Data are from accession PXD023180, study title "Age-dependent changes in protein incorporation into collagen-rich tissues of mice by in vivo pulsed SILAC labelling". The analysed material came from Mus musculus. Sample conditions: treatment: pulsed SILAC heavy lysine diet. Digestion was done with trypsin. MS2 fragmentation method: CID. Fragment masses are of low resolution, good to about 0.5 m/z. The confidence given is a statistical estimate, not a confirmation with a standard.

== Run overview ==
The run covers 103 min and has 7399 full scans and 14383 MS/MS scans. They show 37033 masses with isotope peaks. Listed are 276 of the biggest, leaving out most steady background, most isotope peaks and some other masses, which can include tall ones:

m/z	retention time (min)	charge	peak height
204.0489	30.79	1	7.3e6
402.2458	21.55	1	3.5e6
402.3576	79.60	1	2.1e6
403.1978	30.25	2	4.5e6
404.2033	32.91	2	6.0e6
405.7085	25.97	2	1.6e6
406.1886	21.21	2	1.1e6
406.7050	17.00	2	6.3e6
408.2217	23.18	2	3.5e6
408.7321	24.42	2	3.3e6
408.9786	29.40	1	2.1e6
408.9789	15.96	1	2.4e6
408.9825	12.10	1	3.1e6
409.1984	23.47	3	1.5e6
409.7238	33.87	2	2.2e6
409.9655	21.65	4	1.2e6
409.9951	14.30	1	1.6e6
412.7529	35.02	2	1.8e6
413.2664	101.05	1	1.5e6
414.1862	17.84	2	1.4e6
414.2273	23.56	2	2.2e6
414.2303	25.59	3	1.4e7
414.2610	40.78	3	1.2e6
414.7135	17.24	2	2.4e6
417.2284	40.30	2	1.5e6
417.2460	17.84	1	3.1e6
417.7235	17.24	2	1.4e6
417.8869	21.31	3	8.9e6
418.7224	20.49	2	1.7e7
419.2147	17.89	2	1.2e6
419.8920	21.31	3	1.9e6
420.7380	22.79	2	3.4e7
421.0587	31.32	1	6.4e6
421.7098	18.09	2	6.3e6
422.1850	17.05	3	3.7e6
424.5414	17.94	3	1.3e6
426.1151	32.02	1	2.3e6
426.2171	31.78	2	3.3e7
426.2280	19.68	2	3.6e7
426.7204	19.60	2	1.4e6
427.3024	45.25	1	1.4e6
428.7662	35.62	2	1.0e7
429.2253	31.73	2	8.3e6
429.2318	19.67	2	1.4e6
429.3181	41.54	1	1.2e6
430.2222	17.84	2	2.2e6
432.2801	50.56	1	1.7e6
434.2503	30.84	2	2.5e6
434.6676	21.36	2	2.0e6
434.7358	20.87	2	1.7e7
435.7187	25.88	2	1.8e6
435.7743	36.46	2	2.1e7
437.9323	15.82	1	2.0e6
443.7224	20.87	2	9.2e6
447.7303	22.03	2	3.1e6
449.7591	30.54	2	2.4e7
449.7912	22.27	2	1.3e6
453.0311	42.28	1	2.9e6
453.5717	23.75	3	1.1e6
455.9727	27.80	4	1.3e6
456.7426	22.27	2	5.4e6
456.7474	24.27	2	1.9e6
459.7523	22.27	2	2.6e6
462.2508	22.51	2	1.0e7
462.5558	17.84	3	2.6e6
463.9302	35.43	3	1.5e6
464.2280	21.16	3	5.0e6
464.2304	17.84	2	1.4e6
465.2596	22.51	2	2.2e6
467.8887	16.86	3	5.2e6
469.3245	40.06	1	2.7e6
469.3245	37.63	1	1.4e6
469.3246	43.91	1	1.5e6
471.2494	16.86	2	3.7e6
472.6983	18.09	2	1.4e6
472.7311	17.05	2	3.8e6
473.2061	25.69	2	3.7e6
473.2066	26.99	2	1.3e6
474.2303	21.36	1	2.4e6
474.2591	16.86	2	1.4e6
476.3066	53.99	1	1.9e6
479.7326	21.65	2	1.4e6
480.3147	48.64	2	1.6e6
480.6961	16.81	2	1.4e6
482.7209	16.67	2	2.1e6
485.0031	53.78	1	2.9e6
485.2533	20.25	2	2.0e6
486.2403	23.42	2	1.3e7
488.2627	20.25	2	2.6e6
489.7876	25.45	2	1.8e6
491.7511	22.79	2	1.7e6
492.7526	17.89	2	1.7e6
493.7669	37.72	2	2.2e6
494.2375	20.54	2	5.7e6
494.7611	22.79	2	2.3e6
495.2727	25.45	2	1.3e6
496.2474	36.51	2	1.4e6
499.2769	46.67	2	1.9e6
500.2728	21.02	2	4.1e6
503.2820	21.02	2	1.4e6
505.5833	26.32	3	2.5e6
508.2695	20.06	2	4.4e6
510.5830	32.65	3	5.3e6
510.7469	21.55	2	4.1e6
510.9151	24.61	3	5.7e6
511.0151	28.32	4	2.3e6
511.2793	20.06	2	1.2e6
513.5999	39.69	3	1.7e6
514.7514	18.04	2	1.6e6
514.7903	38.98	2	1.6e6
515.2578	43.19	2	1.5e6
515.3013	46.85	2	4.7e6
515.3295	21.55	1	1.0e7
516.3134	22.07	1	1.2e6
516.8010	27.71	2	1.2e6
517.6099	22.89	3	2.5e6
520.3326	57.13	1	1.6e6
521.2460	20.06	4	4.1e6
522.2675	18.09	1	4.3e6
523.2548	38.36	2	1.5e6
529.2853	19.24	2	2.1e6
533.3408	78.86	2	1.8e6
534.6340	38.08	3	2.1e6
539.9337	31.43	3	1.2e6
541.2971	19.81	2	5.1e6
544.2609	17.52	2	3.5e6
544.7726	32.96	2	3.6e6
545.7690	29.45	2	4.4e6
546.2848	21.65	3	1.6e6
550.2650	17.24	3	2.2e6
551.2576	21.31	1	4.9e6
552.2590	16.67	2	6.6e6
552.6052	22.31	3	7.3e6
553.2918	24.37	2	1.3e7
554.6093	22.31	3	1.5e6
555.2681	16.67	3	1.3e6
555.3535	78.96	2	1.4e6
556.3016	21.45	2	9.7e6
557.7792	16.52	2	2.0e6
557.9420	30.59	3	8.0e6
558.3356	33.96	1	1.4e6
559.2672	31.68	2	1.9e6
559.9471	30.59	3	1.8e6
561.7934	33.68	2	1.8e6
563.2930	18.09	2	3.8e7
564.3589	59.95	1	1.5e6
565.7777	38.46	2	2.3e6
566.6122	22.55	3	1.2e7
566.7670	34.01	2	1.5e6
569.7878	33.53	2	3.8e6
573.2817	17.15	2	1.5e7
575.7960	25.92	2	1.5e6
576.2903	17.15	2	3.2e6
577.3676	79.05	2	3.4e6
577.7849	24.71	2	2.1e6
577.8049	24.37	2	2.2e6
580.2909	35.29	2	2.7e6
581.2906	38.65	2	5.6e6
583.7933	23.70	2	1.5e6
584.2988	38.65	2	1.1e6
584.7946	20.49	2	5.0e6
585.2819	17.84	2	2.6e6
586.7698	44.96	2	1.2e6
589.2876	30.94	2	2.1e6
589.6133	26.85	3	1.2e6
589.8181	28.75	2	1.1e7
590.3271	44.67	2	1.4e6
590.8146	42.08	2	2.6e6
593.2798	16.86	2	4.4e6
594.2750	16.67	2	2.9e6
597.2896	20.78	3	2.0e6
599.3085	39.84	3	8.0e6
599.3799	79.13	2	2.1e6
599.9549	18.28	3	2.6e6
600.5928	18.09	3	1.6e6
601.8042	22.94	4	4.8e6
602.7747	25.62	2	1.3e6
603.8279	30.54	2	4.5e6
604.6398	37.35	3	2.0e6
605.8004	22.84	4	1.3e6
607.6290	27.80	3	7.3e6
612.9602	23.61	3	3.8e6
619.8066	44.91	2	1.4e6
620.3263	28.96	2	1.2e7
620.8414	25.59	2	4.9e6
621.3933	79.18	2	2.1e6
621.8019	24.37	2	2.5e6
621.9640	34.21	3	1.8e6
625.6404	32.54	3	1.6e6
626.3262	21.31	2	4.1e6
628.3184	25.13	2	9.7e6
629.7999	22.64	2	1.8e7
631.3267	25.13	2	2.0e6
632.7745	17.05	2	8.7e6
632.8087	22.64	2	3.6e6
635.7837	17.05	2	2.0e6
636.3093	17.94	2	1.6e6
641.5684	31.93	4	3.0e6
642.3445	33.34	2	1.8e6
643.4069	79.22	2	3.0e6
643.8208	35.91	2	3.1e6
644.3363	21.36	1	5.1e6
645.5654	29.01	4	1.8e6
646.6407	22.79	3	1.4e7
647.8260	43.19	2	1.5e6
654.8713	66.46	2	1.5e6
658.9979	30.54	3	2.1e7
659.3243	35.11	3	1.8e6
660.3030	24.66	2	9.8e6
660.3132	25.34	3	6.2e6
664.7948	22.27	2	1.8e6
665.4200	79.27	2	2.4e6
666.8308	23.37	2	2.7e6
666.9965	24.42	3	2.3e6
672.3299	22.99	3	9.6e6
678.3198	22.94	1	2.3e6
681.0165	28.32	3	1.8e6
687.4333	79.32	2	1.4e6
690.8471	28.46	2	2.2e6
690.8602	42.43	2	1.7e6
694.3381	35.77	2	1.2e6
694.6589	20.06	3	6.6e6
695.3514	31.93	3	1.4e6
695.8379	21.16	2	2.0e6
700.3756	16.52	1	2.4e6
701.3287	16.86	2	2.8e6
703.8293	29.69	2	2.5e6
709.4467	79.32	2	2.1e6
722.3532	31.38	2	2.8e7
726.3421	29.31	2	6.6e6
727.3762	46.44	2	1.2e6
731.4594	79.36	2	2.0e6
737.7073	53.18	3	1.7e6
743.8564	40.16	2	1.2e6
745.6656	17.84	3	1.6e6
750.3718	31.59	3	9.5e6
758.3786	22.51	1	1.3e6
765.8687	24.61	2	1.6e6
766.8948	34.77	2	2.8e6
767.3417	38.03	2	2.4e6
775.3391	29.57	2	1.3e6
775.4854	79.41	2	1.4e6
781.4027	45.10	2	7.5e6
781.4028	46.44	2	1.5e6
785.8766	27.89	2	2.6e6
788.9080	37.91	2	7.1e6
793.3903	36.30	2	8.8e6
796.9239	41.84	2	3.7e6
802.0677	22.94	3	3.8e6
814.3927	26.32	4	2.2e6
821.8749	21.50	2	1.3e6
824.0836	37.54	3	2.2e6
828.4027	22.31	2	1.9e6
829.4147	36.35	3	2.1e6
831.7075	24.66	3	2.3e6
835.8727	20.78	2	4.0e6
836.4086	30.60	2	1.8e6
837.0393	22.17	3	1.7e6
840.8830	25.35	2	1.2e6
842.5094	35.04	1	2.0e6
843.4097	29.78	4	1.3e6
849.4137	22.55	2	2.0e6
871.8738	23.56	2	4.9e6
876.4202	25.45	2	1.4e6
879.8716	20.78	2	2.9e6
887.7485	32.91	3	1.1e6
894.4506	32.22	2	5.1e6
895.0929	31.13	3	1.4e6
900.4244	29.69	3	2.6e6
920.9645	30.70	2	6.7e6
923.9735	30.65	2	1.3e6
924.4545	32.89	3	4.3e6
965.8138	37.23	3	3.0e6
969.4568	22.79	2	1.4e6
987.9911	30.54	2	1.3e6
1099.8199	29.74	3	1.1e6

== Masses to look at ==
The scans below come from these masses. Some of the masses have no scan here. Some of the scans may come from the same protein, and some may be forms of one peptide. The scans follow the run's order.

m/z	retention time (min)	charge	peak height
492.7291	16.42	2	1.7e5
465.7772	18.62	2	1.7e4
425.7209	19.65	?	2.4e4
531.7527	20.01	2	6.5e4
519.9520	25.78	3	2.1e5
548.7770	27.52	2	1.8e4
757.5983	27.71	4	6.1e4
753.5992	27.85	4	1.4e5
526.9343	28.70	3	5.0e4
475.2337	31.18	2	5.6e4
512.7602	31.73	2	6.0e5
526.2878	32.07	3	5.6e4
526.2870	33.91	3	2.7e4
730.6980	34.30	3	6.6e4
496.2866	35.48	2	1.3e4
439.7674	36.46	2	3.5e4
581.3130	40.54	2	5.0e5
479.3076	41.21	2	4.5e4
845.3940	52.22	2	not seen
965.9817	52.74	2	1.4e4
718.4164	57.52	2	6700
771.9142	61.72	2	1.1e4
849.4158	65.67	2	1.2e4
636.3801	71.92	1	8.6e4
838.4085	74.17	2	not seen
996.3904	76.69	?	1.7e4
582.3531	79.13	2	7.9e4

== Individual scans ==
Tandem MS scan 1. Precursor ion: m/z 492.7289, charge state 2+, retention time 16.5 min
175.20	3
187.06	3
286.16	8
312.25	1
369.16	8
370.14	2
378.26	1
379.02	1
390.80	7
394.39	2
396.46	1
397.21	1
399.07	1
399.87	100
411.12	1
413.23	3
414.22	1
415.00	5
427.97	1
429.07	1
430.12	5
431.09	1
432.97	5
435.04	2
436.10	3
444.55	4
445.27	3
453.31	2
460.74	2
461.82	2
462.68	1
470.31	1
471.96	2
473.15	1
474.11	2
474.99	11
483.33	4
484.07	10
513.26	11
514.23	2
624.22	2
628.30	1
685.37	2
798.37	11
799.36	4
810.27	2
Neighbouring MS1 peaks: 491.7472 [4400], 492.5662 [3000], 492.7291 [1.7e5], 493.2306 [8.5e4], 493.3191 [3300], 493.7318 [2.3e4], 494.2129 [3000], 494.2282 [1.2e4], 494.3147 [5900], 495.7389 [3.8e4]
Best candidate: [Acetyl]-DQNANQPR, very weak / DQINSDHR, very weak
More than one sequence is compatible with the scan.
Explained peaks under the best match: [(175.20, "y1"), (286.16, "b2"), (399.87, "b3 or y3")]

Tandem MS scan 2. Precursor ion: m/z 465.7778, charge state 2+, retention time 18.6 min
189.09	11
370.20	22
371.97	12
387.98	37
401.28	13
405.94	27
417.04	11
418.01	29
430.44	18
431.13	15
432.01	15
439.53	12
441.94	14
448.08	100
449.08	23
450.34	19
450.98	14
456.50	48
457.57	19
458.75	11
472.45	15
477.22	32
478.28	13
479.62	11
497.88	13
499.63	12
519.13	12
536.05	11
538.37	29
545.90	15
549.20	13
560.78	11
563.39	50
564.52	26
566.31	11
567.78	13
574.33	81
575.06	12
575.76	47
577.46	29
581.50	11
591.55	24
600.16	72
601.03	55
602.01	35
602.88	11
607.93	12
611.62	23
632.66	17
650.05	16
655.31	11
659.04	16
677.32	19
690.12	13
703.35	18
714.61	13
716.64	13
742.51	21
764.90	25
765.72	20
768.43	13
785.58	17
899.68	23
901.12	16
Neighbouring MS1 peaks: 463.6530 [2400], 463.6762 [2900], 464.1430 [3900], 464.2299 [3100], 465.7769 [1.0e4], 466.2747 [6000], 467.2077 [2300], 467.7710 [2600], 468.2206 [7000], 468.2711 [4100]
Best candidate: STMK[Label:13C(6)]PVQK[Label:13C(6)], very weak
Explained peaks: [(189.09, "b2"), (371.97, "y6^2+"), (456.50, "prec-18^2+"), (477.22, "y4"), (478.28, "y4 M+1"), (611.62, "y5"), (742.51, "y6")]

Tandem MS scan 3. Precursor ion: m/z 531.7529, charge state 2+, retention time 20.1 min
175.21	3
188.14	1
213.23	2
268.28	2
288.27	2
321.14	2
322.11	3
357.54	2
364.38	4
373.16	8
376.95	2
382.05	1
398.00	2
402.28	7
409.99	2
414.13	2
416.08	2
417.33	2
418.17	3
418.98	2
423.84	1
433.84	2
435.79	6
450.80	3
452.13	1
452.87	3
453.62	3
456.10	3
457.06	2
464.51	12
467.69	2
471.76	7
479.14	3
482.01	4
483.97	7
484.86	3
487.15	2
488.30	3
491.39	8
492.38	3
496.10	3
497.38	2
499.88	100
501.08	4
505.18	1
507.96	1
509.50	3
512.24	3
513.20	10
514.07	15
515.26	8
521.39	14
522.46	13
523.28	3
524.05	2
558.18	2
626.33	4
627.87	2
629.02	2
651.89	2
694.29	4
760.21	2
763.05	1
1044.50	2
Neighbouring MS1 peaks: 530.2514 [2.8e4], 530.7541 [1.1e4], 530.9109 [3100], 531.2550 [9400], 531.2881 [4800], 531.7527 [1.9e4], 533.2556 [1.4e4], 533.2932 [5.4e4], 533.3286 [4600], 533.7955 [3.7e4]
Best candidate: not identified

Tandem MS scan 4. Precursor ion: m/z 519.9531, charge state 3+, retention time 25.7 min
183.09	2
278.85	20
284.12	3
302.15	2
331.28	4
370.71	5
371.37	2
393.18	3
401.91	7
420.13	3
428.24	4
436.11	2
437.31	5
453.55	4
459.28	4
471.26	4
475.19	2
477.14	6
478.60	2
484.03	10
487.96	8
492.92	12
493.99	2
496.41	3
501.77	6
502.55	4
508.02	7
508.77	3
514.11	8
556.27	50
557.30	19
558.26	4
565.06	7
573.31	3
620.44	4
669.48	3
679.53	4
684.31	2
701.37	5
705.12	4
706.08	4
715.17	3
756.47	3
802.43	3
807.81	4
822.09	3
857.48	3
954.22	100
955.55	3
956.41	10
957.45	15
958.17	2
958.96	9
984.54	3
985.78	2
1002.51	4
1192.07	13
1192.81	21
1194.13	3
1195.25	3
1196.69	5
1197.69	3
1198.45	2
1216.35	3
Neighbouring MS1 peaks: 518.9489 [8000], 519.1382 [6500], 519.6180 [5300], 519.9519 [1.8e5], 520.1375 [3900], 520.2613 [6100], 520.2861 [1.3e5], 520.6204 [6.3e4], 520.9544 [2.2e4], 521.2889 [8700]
Best candidate: LPPYSNMAGAKPAIK, very weak
Explained peaks: [(183.09, "a2"), (278.85, "y5^2+"), (331.28, "y3"), (428.24, "y4"), (471.26, "b4"), (492.92, "b10-18^2+"), (501.77, "b10^2+"), (556.27, "y5"), (557.30, "y5 M+1"), (684.31, "y7"), (1002.51, "b10")]

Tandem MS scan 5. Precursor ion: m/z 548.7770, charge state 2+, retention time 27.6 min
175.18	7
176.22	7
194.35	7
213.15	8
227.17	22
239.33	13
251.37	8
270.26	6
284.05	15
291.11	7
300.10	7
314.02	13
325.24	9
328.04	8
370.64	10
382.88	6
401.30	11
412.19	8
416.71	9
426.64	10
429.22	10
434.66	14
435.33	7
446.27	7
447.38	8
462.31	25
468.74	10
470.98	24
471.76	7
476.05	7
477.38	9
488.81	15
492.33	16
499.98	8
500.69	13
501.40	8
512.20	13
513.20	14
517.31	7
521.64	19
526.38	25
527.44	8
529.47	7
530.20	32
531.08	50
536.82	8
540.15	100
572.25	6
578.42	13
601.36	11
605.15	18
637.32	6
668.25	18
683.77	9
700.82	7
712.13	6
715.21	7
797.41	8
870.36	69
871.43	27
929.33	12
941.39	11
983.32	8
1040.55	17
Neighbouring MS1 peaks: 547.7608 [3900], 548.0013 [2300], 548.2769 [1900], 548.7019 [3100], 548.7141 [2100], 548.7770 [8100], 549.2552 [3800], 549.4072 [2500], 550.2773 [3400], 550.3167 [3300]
Best candidate: ILSDPSDDTK[Label:13C(6)], very strong
Explained peaks: [(227.17, "b2"), (314.02, "b3"), (401.30, "a4"), (429.22, "b4"), (492.33, "y9^2+"), (526.38, "b5"), (527.44, "b5 M+1"), (540.15, "prec-18^2+"), (668.25, "y6"), (870.36, "y8"), (871.43, "y8 M+1"), (983.32, "y9")]

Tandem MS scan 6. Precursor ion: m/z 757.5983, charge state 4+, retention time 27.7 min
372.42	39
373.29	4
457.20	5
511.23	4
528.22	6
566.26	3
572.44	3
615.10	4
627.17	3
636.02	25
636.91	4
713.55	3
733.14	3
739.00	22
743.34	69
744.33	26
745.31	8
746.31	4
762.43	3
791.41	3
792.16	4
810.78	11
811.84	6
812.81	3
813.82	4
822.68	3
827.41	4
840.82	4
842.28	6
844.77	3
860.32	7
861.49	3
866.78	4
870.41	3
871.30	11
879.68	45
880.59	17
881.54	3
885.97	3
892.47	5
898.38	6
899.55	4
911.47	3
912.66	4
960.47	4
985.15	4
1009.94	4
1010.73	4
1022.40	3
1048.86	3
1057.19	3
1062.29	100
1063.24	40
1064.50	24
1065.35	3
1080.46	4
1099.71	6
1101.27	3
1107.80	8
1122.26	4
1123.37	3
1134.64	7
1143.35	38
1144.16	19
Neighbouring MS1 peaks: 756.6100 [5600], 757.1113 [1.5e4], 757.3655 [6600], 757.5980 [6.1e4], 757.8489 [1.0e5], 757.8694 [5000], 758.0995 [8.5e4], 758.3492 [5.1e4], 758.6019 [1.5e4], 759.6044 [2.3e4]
Best candidate: unidentified

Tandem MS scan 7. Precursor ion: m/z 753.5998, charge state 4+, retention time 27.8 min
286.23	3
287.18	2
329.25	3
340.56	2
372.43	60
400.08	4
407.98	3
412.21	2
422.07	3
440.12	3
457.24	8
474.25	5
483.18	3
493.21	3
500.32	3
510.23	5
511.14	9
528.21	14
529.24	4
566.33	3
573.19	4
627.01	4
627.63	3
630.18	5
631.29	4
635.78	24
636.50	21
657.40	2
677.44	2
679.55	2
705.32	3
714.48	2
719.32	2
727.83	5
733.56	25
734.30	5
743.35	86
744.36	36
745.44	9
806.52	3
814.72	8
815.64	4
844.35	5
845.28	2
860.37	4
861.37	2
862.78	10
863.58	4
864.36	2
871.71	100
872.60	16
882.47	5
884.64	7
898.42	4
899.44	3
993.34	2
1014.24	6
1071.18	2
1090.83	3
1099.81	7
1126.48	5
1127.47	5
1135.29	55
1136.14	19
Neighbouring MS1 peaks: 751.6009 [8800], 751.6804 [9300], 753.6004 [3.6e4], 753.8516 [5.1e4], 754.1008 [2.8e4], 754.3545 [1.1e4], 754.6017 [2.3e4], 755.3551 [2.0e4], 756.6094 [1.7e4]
Best candidate: unassigned

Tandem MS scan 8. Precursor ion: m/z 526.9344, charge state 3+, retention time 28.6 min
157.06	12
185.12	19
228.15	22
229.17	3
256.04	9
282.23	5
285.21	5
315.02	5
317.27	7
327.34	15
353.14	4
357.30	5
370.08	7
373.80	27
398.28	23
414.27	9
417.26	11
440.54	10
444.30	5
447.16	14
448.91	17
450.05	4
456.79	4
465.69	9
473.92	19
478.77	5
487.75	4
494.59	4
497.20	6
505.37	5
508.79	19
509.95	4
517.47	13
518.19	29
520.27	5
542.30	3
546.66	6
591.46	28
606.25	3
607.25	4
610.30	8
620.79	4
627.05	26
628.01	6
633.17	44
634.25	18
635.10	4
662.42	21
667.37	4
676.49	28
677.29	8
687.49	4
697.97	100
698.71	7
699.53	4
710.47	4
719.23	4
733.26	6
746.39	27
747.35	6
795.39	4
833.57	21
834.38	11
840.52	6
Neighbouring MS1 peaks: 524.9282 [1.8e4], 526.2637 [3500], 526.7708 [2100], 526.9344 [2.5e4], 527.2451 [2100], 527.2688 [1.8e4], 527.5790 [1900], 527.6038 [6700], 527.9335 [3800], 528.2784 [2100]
Best candidate: ALAAAGYDVEKNNSR, weak
Explained peaks: [(157.06, "a2 or y1-18"), (185.12, "b2"), (228.15, "a3 or b6^2+"), (256.04, "b3"), (327.34, "b4"), (398.28, "b5"), (465.69, "y13^3+"), (591.46, "y10^2+"), (627.05, "y11^2+"), (662.42, "y12^2+"), (697.97, "y13^2+"), (733.26, "b8")]

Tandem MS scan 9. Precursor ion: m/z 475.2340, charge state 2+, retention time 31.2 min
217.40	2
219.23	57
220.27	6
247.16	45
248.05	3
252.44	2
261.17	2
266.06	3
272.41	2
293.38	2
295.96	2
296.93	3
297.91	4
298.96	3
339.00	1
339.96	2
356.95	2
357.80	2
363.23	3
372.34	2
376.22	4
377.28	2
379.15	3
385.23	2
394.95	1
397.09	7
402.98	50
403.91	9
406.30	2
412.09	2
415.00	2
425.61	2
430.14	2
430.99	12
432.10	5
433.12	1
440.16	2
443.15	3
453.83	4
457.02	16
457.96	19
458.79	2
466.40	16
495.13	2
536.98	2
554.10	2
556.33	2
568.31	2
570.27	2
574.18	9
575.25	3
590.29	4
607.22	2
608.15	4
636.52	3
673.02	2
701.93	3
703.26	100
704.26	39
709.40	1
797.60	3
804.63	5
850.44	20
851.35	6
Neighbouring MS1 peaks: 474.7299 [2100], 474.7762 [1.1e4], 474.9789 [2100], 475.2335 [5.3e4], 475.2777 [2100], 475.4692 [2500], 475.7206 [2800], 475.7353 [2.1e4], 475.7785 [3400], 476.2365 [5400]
Best candidate: VFEEYEK[Label:13C(6)], strong
Explained peaks: [(219.23, "a2"), (247.16, "b2"), (376.22, "b3"), (466.40, "prec-18^2+"), (574.18, "y4"), (575.25, "y4 M+1"), (703.26, "y5"), (704.26, "y5 M+1"), (850.44, "y6"), (851.35, "y6 M+1")]

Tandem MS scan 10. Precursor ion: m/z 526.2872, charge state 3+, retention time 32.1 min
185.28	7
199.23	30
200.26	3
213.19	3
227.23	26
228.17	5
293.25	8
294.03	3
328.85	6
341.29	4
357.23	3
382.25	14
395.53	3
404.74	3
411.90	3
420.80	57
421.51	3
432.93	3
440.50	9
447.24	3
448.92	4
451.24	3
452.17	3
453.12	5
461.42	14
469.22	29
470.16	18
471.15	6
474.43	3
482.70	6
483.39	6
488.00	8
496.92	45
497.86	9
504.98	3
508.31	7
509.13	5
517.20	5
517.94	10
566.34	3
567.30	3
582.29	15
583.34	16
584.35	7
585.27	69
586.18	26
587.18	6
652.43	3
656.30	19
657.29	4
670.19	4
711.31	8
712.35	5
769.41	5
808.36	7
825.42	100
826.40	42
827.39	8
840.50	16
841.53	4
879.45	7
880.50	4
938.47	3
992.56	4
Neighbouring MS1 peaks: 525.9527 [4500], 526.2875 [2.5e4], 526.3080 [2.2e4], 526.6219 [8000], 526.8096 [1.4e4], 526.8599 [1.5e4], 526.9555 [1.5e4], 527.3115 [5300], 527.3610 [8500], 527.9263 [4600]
Best candidate: MQK[Label:13C(6)]EITALAPSTM[Oxidation]K[Label:13C(6)], moderate / MQK[Label:13C(6)]EITALAP[Oxidation]STMK[Label:13C(6)], very weak
These differ only in where the modification sits.
Explained peaks under the best match: [(293.25, "y5^2+"), (404.74, "b7^2+"), (420.80, "y8^2+"), (461.42, "b8^2+"), (488.00, "b9-18^2+ or y4"), (496.92, "b9^2+"), (567.30, "y5-18"), (583.34, "y11-18^2+"), (585.27, "y5"), (586.18, "y5 M+1"), (656.30, "y6"), (657.29, "y6 M+1"), (769.41, "y7"), (808.36, "b7"), (840.50, "y8"), (841.53, "y8 M+1"), (992.56, "b9")]

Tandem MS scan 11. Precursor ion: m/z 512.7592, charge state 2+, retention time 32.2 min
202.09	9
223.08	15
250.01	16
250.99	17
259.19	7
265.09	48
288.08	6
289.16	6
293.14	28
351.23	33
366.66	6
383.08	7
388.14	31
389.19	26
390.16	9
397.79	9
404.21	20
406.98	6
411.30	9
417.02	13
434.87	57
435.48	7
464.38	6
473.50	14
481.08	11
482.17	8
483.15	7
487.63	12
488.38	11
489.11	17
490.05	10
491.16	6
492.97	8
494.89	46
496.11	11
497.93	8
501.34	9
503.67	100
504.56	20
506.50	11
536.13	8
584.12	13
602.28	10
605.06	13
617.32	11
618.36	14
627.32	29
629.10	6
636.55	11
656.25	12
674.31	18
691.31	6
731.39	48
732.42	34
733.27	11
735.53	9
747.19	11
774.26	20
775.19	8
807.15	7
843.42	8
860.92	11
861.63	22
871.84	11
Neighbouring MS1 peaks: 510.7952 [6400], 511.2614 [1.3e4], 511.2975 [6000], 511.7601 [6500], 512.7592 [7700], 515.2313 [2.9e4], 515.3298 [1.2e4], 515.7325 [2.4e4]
Best candidate: YSM[Oxidation]YLTPK[Label:13C(6)], strong / YENEVTLR picked at isotope +1, very weak
More than one sequence is compatible with the scan.
Explained peaks under the best match: [(223.08, "a2"), (250.01, "y2"), (250.99, "b2"), (351.23, "y3"), (388.14, "y6^2+"), (464.38, "y4"), (503.67, "prec-18^2+"), (627.32, "y5"), (656.25, "b5-18"), (674.31, "b5"), (774.26, "y6"), (843.42, "y7-18")]

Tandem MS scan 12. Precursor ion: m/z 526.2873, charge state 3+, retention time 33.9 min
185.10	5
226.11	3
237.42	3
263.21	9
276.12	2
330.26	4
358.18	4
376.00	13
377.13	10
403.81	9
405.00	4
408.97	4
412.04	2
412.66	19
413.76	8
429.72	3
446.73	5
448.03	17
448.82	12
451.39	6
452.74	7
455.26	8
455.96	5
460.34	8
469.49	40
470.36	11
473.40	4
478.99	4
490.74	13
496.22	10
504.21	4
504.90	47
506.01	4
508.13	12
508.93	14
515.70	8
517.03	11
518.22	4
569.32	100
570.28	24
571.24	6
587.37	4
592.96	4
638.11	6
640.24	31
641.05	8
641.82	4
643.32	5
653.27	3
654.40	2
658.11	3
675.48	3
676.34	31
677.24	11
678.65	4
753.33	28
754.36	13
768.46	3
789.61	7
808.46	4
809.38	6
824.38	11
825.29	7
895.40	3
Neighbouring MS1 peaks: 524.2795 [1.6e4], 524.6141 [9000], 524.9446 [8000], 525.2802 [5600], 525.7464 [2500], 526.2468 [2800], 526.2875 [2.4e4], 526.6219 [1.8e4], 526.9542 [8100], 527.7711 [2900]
Best candidate: M[Oxidation]QK[Label:13C(6)]EITALAPSTMK[Label:13C(6)], weak
Explained peaks: [(276.12, "b2"), (403.81, "b7-18^2+ or y8-18^2+"), (412.66, "b7^2+ or y8^2+"), (469.49, "b8^2+"), (496.22, "b9-17^2+ or b9-18^2+"), (504.90, "b9^2+"), (569.32, "y5"), (570.28, "y5 M+1"), (640.24, "y6"), (641.05, "y6 M+1"), (753.33, "b6 or y7"), (824.38, "y8 or b7")]

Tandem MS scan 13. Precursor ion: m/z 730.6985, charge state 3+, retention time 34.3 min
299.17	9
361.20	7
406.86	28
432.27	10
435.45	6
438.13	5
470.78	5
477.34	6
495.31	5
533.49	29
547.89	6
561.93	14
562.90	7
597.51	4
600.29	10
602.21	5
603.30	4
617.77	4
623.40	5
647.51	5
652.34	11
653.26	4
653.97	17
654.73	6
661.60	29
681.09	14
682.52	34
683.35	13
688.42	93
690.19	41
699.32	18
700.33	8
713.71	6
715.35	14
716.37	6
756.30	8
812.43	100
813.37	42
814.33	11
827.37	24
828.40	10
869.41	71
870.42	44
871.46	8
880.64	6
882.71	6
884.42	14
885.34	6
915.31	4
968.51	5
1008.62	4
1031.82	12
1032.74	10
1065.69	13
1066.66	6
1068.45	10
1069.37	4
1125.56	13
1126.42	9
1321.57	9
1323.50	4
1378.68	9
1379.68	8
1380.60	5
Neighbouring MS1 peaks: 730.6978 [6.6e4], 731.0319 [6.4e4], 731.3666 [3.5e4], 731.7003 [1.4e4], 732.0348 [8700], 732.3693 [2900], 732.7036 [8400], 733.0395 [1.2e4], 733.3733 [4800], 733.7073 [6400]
Best candidate: GAP[Oxidation]GKDGEVGPSGPVGPP[Oxidation]GLAGER, moderate / GAP[Oxidation]GKDGEVGPSGPVGP[Oxidation]PGLAGER, very weak
These differ only in where the modification sits.
Explained peaks under the best match: [(299.17, "b4"), (361.20, "y3"), (406.86, "y8^2+"), (432.27, "y4"), (435.45, "y9^2+"), (533.49, "y11^2+"), (561.93, "y12^2+"), (602.21, "y6"), (652.34, "b15-18^2+"), (653.97, "y14^2+"), (661.60, "b15^2+"), (682.52, "y15^2+"), (688.42, "y22^3+"), (690.19, "b16^2+"), (715.35, "y7"), (716.37, "y7 M+1"), (812.43, "y8"), (813.37, "y8 M+1"), (827.37, "b9"), (828.40, "b9 M+1"), (869.41, "y9"), (870.42, "y9 M+1"), (882.71, "y19^2+"), (884.42, "b10"), (885.34, "b10 M+1"), (968.51, "y10"), (1008.62, "b23^2+"), (1031.82, "y22^2+"), (1065.69, "y11"), (1066.66, "y11 M+1"), (1068.45, "b12"), (1069.37, "b12 M+1"), (1125.56, "b13"), (1126.42, "b13 M+1"), (1321.57, "b15"), (1378.68, "b16"), (1379.68, "b16 M+1")]

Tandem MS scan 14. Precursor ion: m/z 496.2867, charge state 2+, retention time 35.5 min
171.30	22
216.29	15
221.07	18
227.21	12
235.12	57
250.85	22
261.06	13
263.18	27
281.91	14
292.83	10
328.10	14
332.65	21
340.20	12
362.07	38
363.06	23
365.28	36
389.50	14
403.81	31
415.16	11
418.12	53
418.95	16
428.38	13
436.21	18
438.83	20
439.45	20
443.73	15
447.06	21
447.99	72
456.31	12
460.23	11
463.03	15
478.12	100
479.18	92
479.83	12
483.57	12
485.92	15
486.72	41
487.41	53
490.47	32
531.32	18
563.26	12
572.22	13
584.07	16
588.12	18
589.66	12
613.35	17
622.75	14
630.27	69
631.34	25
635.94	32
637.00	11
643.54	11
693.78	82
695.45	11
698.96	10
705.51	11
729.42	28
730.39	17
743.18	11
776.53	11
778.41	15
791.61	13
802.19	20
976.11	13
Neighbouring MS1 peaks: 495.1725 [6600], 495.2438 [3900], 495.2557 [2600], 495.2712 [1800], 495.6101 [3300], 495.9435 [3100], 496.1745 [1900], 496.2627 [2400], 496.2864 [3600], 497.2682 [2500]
Best candidate: DFVVQHLK[Label:13C(6)], very strong
Explained peaks: [(235.12, "a2"), (263.18, "b2"), (362.07, "b3"), (365.28, "y6^2+"), (438.83, "y7^2+"), (487.41, "prec-18^2+"), (531.32, "y4"), (572.22, "b5-17"), (613.35, "y5-17"), (630.27, "y5"), (631.34, "y5 M+1"), (729.42, "y6"), (730.39, "y6 M+1")]

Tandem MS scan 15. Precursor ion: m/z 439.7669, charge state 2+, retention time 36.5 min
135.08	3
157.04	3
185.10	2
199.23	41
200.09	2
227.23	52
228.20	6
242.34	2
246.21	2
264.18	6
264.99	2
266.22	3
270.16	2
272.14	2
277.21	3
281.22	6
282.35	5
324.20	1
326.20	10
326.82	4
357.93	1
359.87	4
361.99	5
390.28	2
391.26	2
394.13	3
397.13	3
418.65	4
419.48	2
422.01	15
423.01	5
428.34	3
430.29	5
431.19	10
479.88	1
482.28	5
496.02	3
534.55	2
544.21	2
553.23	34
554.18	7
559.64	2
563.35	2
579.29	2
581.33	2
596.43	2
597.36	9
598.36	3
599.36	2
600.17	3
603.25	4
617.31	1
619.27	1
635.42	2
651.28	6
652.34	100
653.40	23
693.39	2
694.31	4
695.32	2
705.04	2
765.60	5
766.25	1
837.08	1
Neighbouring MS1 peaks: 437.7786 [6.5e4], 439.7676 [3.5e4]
Best candidate: LLVGVDEK[Label:13C(6)], very strong
Explained peaks: [(135.08, "y1-18"), (199.23, "a2"), (227.23, "b2"), (264.18, "y2-18"), (326.20, "b3"), (397.13, "y3"), (482.28, "b5"), (553.23, "y5"), (554.18, "y5 M+1"), (597.36, "b6"), (598.36, "b6 M+1"), (652.34, "y6"), (653.40, "y6 M+1")]

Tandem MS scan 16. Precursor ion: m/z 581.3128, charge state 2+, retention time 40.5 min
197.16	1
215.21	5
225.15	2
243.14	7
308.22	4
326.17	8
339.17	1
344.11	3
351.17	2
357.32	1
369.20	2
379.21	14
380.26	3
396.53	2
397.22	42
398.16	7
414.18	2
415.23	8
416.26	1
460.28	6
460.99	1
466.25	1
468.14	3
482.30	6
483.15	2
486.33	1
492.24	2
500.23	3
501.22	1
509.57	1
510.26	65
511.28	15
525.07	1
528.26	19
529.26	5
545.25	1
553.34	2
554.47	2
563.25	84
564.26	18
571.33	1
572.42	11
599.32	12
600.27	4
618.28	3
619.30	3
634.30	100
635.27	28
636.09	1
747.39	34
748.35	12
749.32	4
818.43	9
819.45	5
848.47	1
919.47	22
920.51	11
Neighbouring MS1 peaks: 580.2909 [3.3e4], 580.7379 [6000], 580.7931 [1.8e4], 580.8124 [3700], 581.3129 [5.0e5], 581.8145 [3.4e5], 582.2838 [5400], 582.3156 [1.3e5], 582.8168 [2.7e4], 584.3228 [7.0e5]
Best candidate: EITALAPSTMK, very strong
Explained peaks: [(215.21, "a2"), (225.15, "b2-18"), (243.14, "b2"), (326.17, "b3-18"), (344.11, "b3"), (379.21, "y3"), (380.26, "y3 M+1"), (397.22, "b4-18"), (415.23, "b4"), (416.26, "b4 M+1"), (460.28, "y9^2+"), (466.25, "y4"), (500.23, "a5"), (510.26, "b5-18"), (511.28, "b5-18 M+1"), (528.26, "b5"), (529.26, "b5 M+1"), (563.25, "y5"), (564.26, "y5 M+1"), (572.42, "prec-18^2+"), (599.32, "b6"), (600.27, "b6 M+1"), (634.30, "y6"), (635.27, "y6 M+1"), (747.39, "y7"), (748.35, "y7 M+1"), (818.43, "y8"), (819.45, "y8 M+1"), (919.47, "y9"), (920.51, "y9 M+1")]

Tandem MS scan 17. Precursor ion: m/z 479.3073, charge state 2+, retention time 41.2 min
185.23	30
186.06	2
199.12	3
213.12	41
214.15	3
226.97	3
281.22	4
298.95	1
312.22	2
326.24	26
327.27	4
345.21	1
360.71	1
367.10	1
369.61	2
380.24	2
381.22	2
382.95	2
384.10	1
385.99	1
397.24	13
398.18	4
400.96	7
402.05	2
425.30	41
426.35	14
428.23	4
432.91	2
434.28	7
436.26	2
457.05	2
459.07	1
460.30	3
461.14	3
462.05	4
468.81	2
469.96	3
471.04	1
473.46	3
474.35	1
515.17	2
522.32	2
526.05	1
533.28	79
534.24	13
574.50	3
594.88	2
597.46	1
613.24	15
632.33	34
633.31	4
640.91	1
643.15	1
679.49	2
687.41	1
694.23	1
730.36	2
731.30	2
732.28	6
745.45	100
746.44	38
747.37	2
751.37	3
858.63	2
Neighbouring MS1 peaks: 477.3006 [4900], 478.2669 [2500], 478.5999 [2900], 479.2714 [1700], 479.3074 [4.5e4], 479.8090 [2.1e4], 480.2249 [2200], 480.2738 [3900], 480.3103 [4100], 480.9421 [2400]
Best candidate: VLLVPGPEK[Label:13C(6)], very strong
Explained peaks: [(185.23, "a2"), (213.12, "b2"), (326.24, "b3"), (397.24, "a4"), (425.30, "b4"), (426.35, "b4 M+1"), (436.26, "y4"), (522.32, "b5"), (533.28, "y5"), (534.24, "y5 M+1"), (632.33, "y6"), (633.31, "y6 M+1"), (745.45, "y7"), (746.44, "y7 M+1"), (858.63, "y8")]

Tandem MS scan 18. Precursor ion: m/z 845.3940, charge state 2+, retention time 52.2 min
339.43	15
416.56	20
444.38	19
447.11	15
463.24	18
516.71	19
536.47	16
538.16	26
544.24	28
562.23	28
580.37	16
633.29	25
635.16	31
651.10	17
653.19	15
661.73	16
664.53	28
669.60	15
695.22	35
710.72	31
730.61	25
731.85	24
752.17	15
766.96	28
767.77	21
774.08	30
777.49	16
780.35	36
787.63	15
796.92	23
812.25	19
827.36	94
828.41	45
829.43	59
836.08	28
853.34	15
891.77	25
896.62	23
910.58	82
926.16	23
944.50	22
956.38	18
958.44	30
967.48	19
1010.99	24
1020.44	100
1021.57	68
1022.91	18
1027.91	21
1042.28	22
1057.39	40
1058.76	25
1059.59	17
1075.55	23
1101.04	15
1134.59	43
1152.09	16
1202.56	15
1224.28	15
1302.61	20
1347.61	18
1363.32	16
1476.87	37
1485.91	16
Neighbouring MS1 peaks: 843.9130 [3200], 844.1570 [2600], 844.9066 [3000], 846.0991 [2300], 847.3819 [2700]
Best candidate: none found

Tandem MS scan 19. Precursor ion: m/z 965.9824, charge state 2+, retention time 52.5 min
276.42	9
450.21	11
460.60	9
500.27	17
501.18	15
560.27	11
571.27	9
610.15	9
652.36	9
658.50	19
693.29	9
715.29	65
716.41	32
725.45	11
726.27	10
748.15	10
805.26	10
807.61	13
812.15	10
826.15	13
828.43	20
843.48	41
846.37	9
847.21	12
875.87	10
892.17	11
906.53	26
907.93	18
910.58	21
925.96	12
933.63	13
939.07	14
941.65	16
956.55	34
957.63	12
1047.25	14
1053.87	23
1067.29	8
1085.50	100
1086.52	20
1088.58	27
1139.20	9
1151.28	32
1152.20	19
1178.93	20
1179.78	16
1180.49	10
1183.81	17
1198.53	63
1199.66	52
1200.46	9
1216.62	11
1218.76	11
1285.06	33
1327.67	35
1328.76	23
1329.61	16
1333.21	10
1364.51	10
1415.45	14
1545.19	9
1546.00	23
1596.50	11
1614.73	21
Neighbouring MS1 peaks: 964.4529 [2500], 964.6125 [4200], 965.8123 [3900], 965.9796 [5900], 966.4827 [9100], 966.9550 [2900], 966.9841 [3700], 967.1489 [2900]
Best candidate: unknown

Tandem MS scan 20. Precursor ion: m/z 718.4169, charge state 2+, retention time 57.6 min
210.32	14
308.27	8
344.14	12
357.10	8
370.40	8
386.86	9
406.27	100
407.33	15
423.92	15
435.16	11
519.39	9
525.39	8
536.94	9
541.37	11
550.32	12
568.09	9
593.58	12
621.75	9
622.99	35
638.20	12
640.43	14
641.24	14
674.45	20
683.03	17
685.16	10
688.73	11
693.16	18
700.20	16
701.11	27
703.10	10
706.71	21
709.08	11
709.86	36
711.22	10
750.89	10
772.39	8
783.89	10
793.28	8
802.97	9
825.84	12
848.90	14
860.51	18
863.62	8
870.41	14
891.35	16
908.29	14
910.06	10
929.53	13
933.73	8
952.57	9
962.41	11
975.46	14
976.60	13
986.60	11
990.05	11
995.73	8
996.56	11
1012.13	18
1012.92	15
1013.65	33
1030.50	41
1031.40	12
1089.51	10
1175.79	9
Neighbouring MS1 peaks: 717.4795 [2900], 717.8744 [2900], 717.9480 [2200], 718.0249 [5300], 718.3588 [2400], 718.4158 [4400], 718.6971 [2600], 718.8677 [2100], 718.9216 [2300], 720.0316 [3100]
Best candidate: IFTVDNNLLPVGK[Label:13C(6)], very strong
Explained peaks: [(344.14, "b3-18"), (406.27, "y4"), (407.33, "y4 M+1"), (519.39, "y5"), (709.86, "prec-18^2+"), (860.51, "y8"), (975.46, "y9"), (1030.50, "b9"), (1031.40, "b9 M+1"), (1175.79, "y11")]

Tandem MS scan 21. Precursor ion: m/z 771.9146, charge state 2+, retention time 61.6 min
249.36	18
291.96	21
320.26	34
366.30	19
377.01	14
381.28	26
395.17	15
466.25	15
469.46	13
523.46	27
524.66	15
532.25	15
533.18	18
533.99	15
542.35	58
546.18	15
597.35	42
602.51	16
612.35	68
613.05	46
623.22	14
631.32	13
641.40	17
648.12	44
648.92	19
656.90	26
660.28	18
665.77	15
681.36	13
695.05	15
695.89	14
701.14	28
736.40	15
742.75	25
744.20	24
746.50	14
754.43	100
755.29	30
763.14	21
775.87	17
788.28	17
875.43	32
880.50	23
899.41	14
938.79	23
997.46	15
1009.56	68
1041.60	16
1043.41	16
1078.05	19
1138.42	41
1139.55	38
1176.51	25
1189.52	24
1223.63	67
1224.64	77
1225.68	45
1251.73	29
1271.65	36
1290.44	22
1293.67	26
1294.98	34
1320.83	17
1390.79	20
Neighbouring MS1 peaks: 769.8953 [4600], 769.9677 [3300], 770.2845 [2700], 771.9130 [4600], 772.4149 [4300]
Best candidate: TFAPEEISAMVLTK[Label:13C(6)], very strong
Explained peaks: [(320.26, "b3"), (466.25, "y4"), (546.18, "b5"), (597.35, "y5"), (612.35, "y11^2+"), (648.12, "y12^2+"), (763.14, "prec-18^2+"), (788.28, "b7"), (875.43, "b8"), (997.46, "y9"), (1176.51, "b11"), (1223.63, "y11"), (1271.65, "b12-18"), (1390.79, "b13")]

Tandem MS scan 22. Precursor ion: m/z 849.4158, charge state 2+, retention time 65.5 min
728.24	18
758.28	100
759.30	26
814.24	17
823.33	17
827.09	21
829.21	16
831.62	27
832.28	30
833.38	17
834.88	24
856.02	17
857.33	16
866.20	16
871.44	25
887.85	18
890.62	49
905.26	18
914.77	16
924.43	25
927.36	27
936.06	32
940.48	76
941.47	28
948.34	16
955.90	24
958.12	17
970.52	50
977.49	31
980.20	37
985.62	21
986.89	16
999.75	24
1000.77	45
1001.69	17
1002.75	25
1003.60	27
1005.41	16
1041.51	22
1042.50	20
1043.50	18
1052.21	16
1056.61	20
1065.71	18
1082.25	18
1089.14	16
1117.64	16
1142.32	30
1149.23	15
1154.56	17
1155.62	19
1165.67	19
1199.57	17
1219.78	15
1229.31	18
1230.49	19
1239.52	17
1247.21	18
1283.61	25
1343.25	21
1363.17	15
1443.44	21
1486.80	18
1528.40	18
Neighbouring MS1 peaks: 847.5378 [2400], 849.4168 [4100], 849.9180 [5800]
Best candidate: DLADELALVDVM[Oxidation]EDK[Label:13C(6)], moderate
Explained peaks: [(728.24, "b7"), (758.28, "y6"), (759.30, "y6 M+1"), (823.33, "b8-18"), (857.33, "y7"), (940.48, "b9"), (941.47, "b9 M+1"), (970.52, "y8"), (1041.51, "y9"), (1154.56, "y10 or b11"), (1283.61, "y11 or b12-18")]

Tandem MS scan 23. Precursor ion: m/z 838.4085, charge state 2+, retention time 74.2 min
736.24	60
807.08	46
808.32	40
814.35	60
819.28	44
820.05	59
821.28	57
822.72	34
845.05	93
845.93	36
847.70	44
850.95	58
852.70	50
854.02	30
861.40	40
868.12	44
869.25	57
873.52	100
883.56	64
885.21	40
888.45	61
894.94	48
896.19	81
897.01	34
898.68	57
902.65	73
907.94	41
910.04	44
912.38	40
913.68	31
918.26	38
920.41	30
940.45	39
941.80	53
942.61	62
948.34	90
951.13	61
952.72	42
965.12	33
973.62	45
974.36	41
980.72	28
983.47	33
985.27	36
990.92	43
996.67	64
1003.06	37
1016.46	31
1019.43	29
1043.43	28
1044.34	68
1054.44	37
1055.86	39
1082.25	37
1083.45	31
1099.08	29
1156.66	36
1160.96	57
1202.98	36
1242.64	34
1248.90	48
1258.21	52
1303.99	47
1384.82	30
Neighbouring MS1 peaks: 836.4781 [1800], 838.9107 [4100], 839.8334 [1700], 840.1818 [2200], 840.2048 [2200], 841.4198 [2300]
Best candidate: DLADELALVDVMEDK, strong
Explained peaks: [(736.24, "y6"), (940.45, "b9"), (948.34, "y8"), (1019.43, "y9")]

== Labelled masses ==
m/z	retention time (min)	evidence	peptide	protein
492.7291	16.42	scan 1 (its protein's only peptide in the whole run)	[Acetyl]-DQNANQPR (only a guess)	Tmem253, if the peptide is right (rests on one peptide)
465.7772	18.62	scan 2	STMK[Label:13C(6)]PVQK[Label:13C(6)] (only a guess)	Hspa5, if the peptide is right
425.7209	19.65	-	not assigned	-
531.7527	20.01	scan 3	not assigned	-
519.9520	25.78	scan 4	LPPYSNMAGAKPAIK (only a guess)	-
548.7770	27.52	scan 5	ILSDPSDDTK[Label:13C(6)]	Plec (or a close relative)
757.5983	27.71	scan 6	not assigned	-
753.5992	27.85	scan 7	not assigned	-
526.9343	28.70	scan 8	ALAAAGYDVEKNNSR (uncertain)	H1-3 (or a close relative), if the peptide is right
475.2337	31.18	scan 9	VFEEYEK[Label:13C(6)]	Anxa8
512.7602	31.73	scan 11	YSM[Oxidation]YLTPK[Label:13C(6)]	Trim29
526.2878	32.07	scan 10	MQK[Label:13C(6)]EITALAPSTM[Oxidation]K[Label:13C(6)] (site uncertain)	Actb (or a close relative)
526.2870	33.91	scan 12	M[Oxidation]QK[Label:13C(6)]EITALAPSTMK[Label:13C(6)] (only a guess)	Actb (or a close relative), if the peptide is right
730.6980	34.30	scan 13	GAP[Oxidation]GKDGEVGPSGPVGPP[Oxidation]GLAGER (uncertain)	Col5a2, if the peptide is right
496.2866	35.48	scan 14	DFVVQHLK[Label:13C(6)]	Susd2
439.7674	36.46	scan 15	LLVGVDEK[Label:13C(6)]	Acly
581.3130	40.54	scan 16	EITALAPSTMK	Actb (or a close relative)
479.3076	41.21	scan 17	VLLVPGPEK[Label:13C(6)]	Vat1
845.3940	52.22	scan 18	not assigned	-
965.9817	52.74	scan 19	not assigned	-
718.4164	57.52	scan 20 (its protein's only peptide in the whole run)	IFTVDNNLLPVGK[Label:13C(6)]	C3 (rests on one peptide)
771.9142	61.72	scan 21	TFAPEEISAMVLTK[Label:13C(6)]	Hspa5
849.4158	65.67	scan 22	DLADELALVDVM[Oxidation]EDK[Label:13C(6)] (uncertain)	Ldha, if the peptide is right
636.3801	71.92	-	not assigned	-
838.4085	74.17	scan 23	DLADELALVDVMEDK	Ldha
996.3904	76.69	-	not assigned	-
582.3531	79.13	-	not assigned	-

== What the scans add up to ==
- Scans 10 and 16: 2 peptides of Actin, cytoplasmic 1 (Actb, P60710). These scans cover residues 313-326 of its 375 residues. Each could also come from a close relative. Scan 12 may belong here too.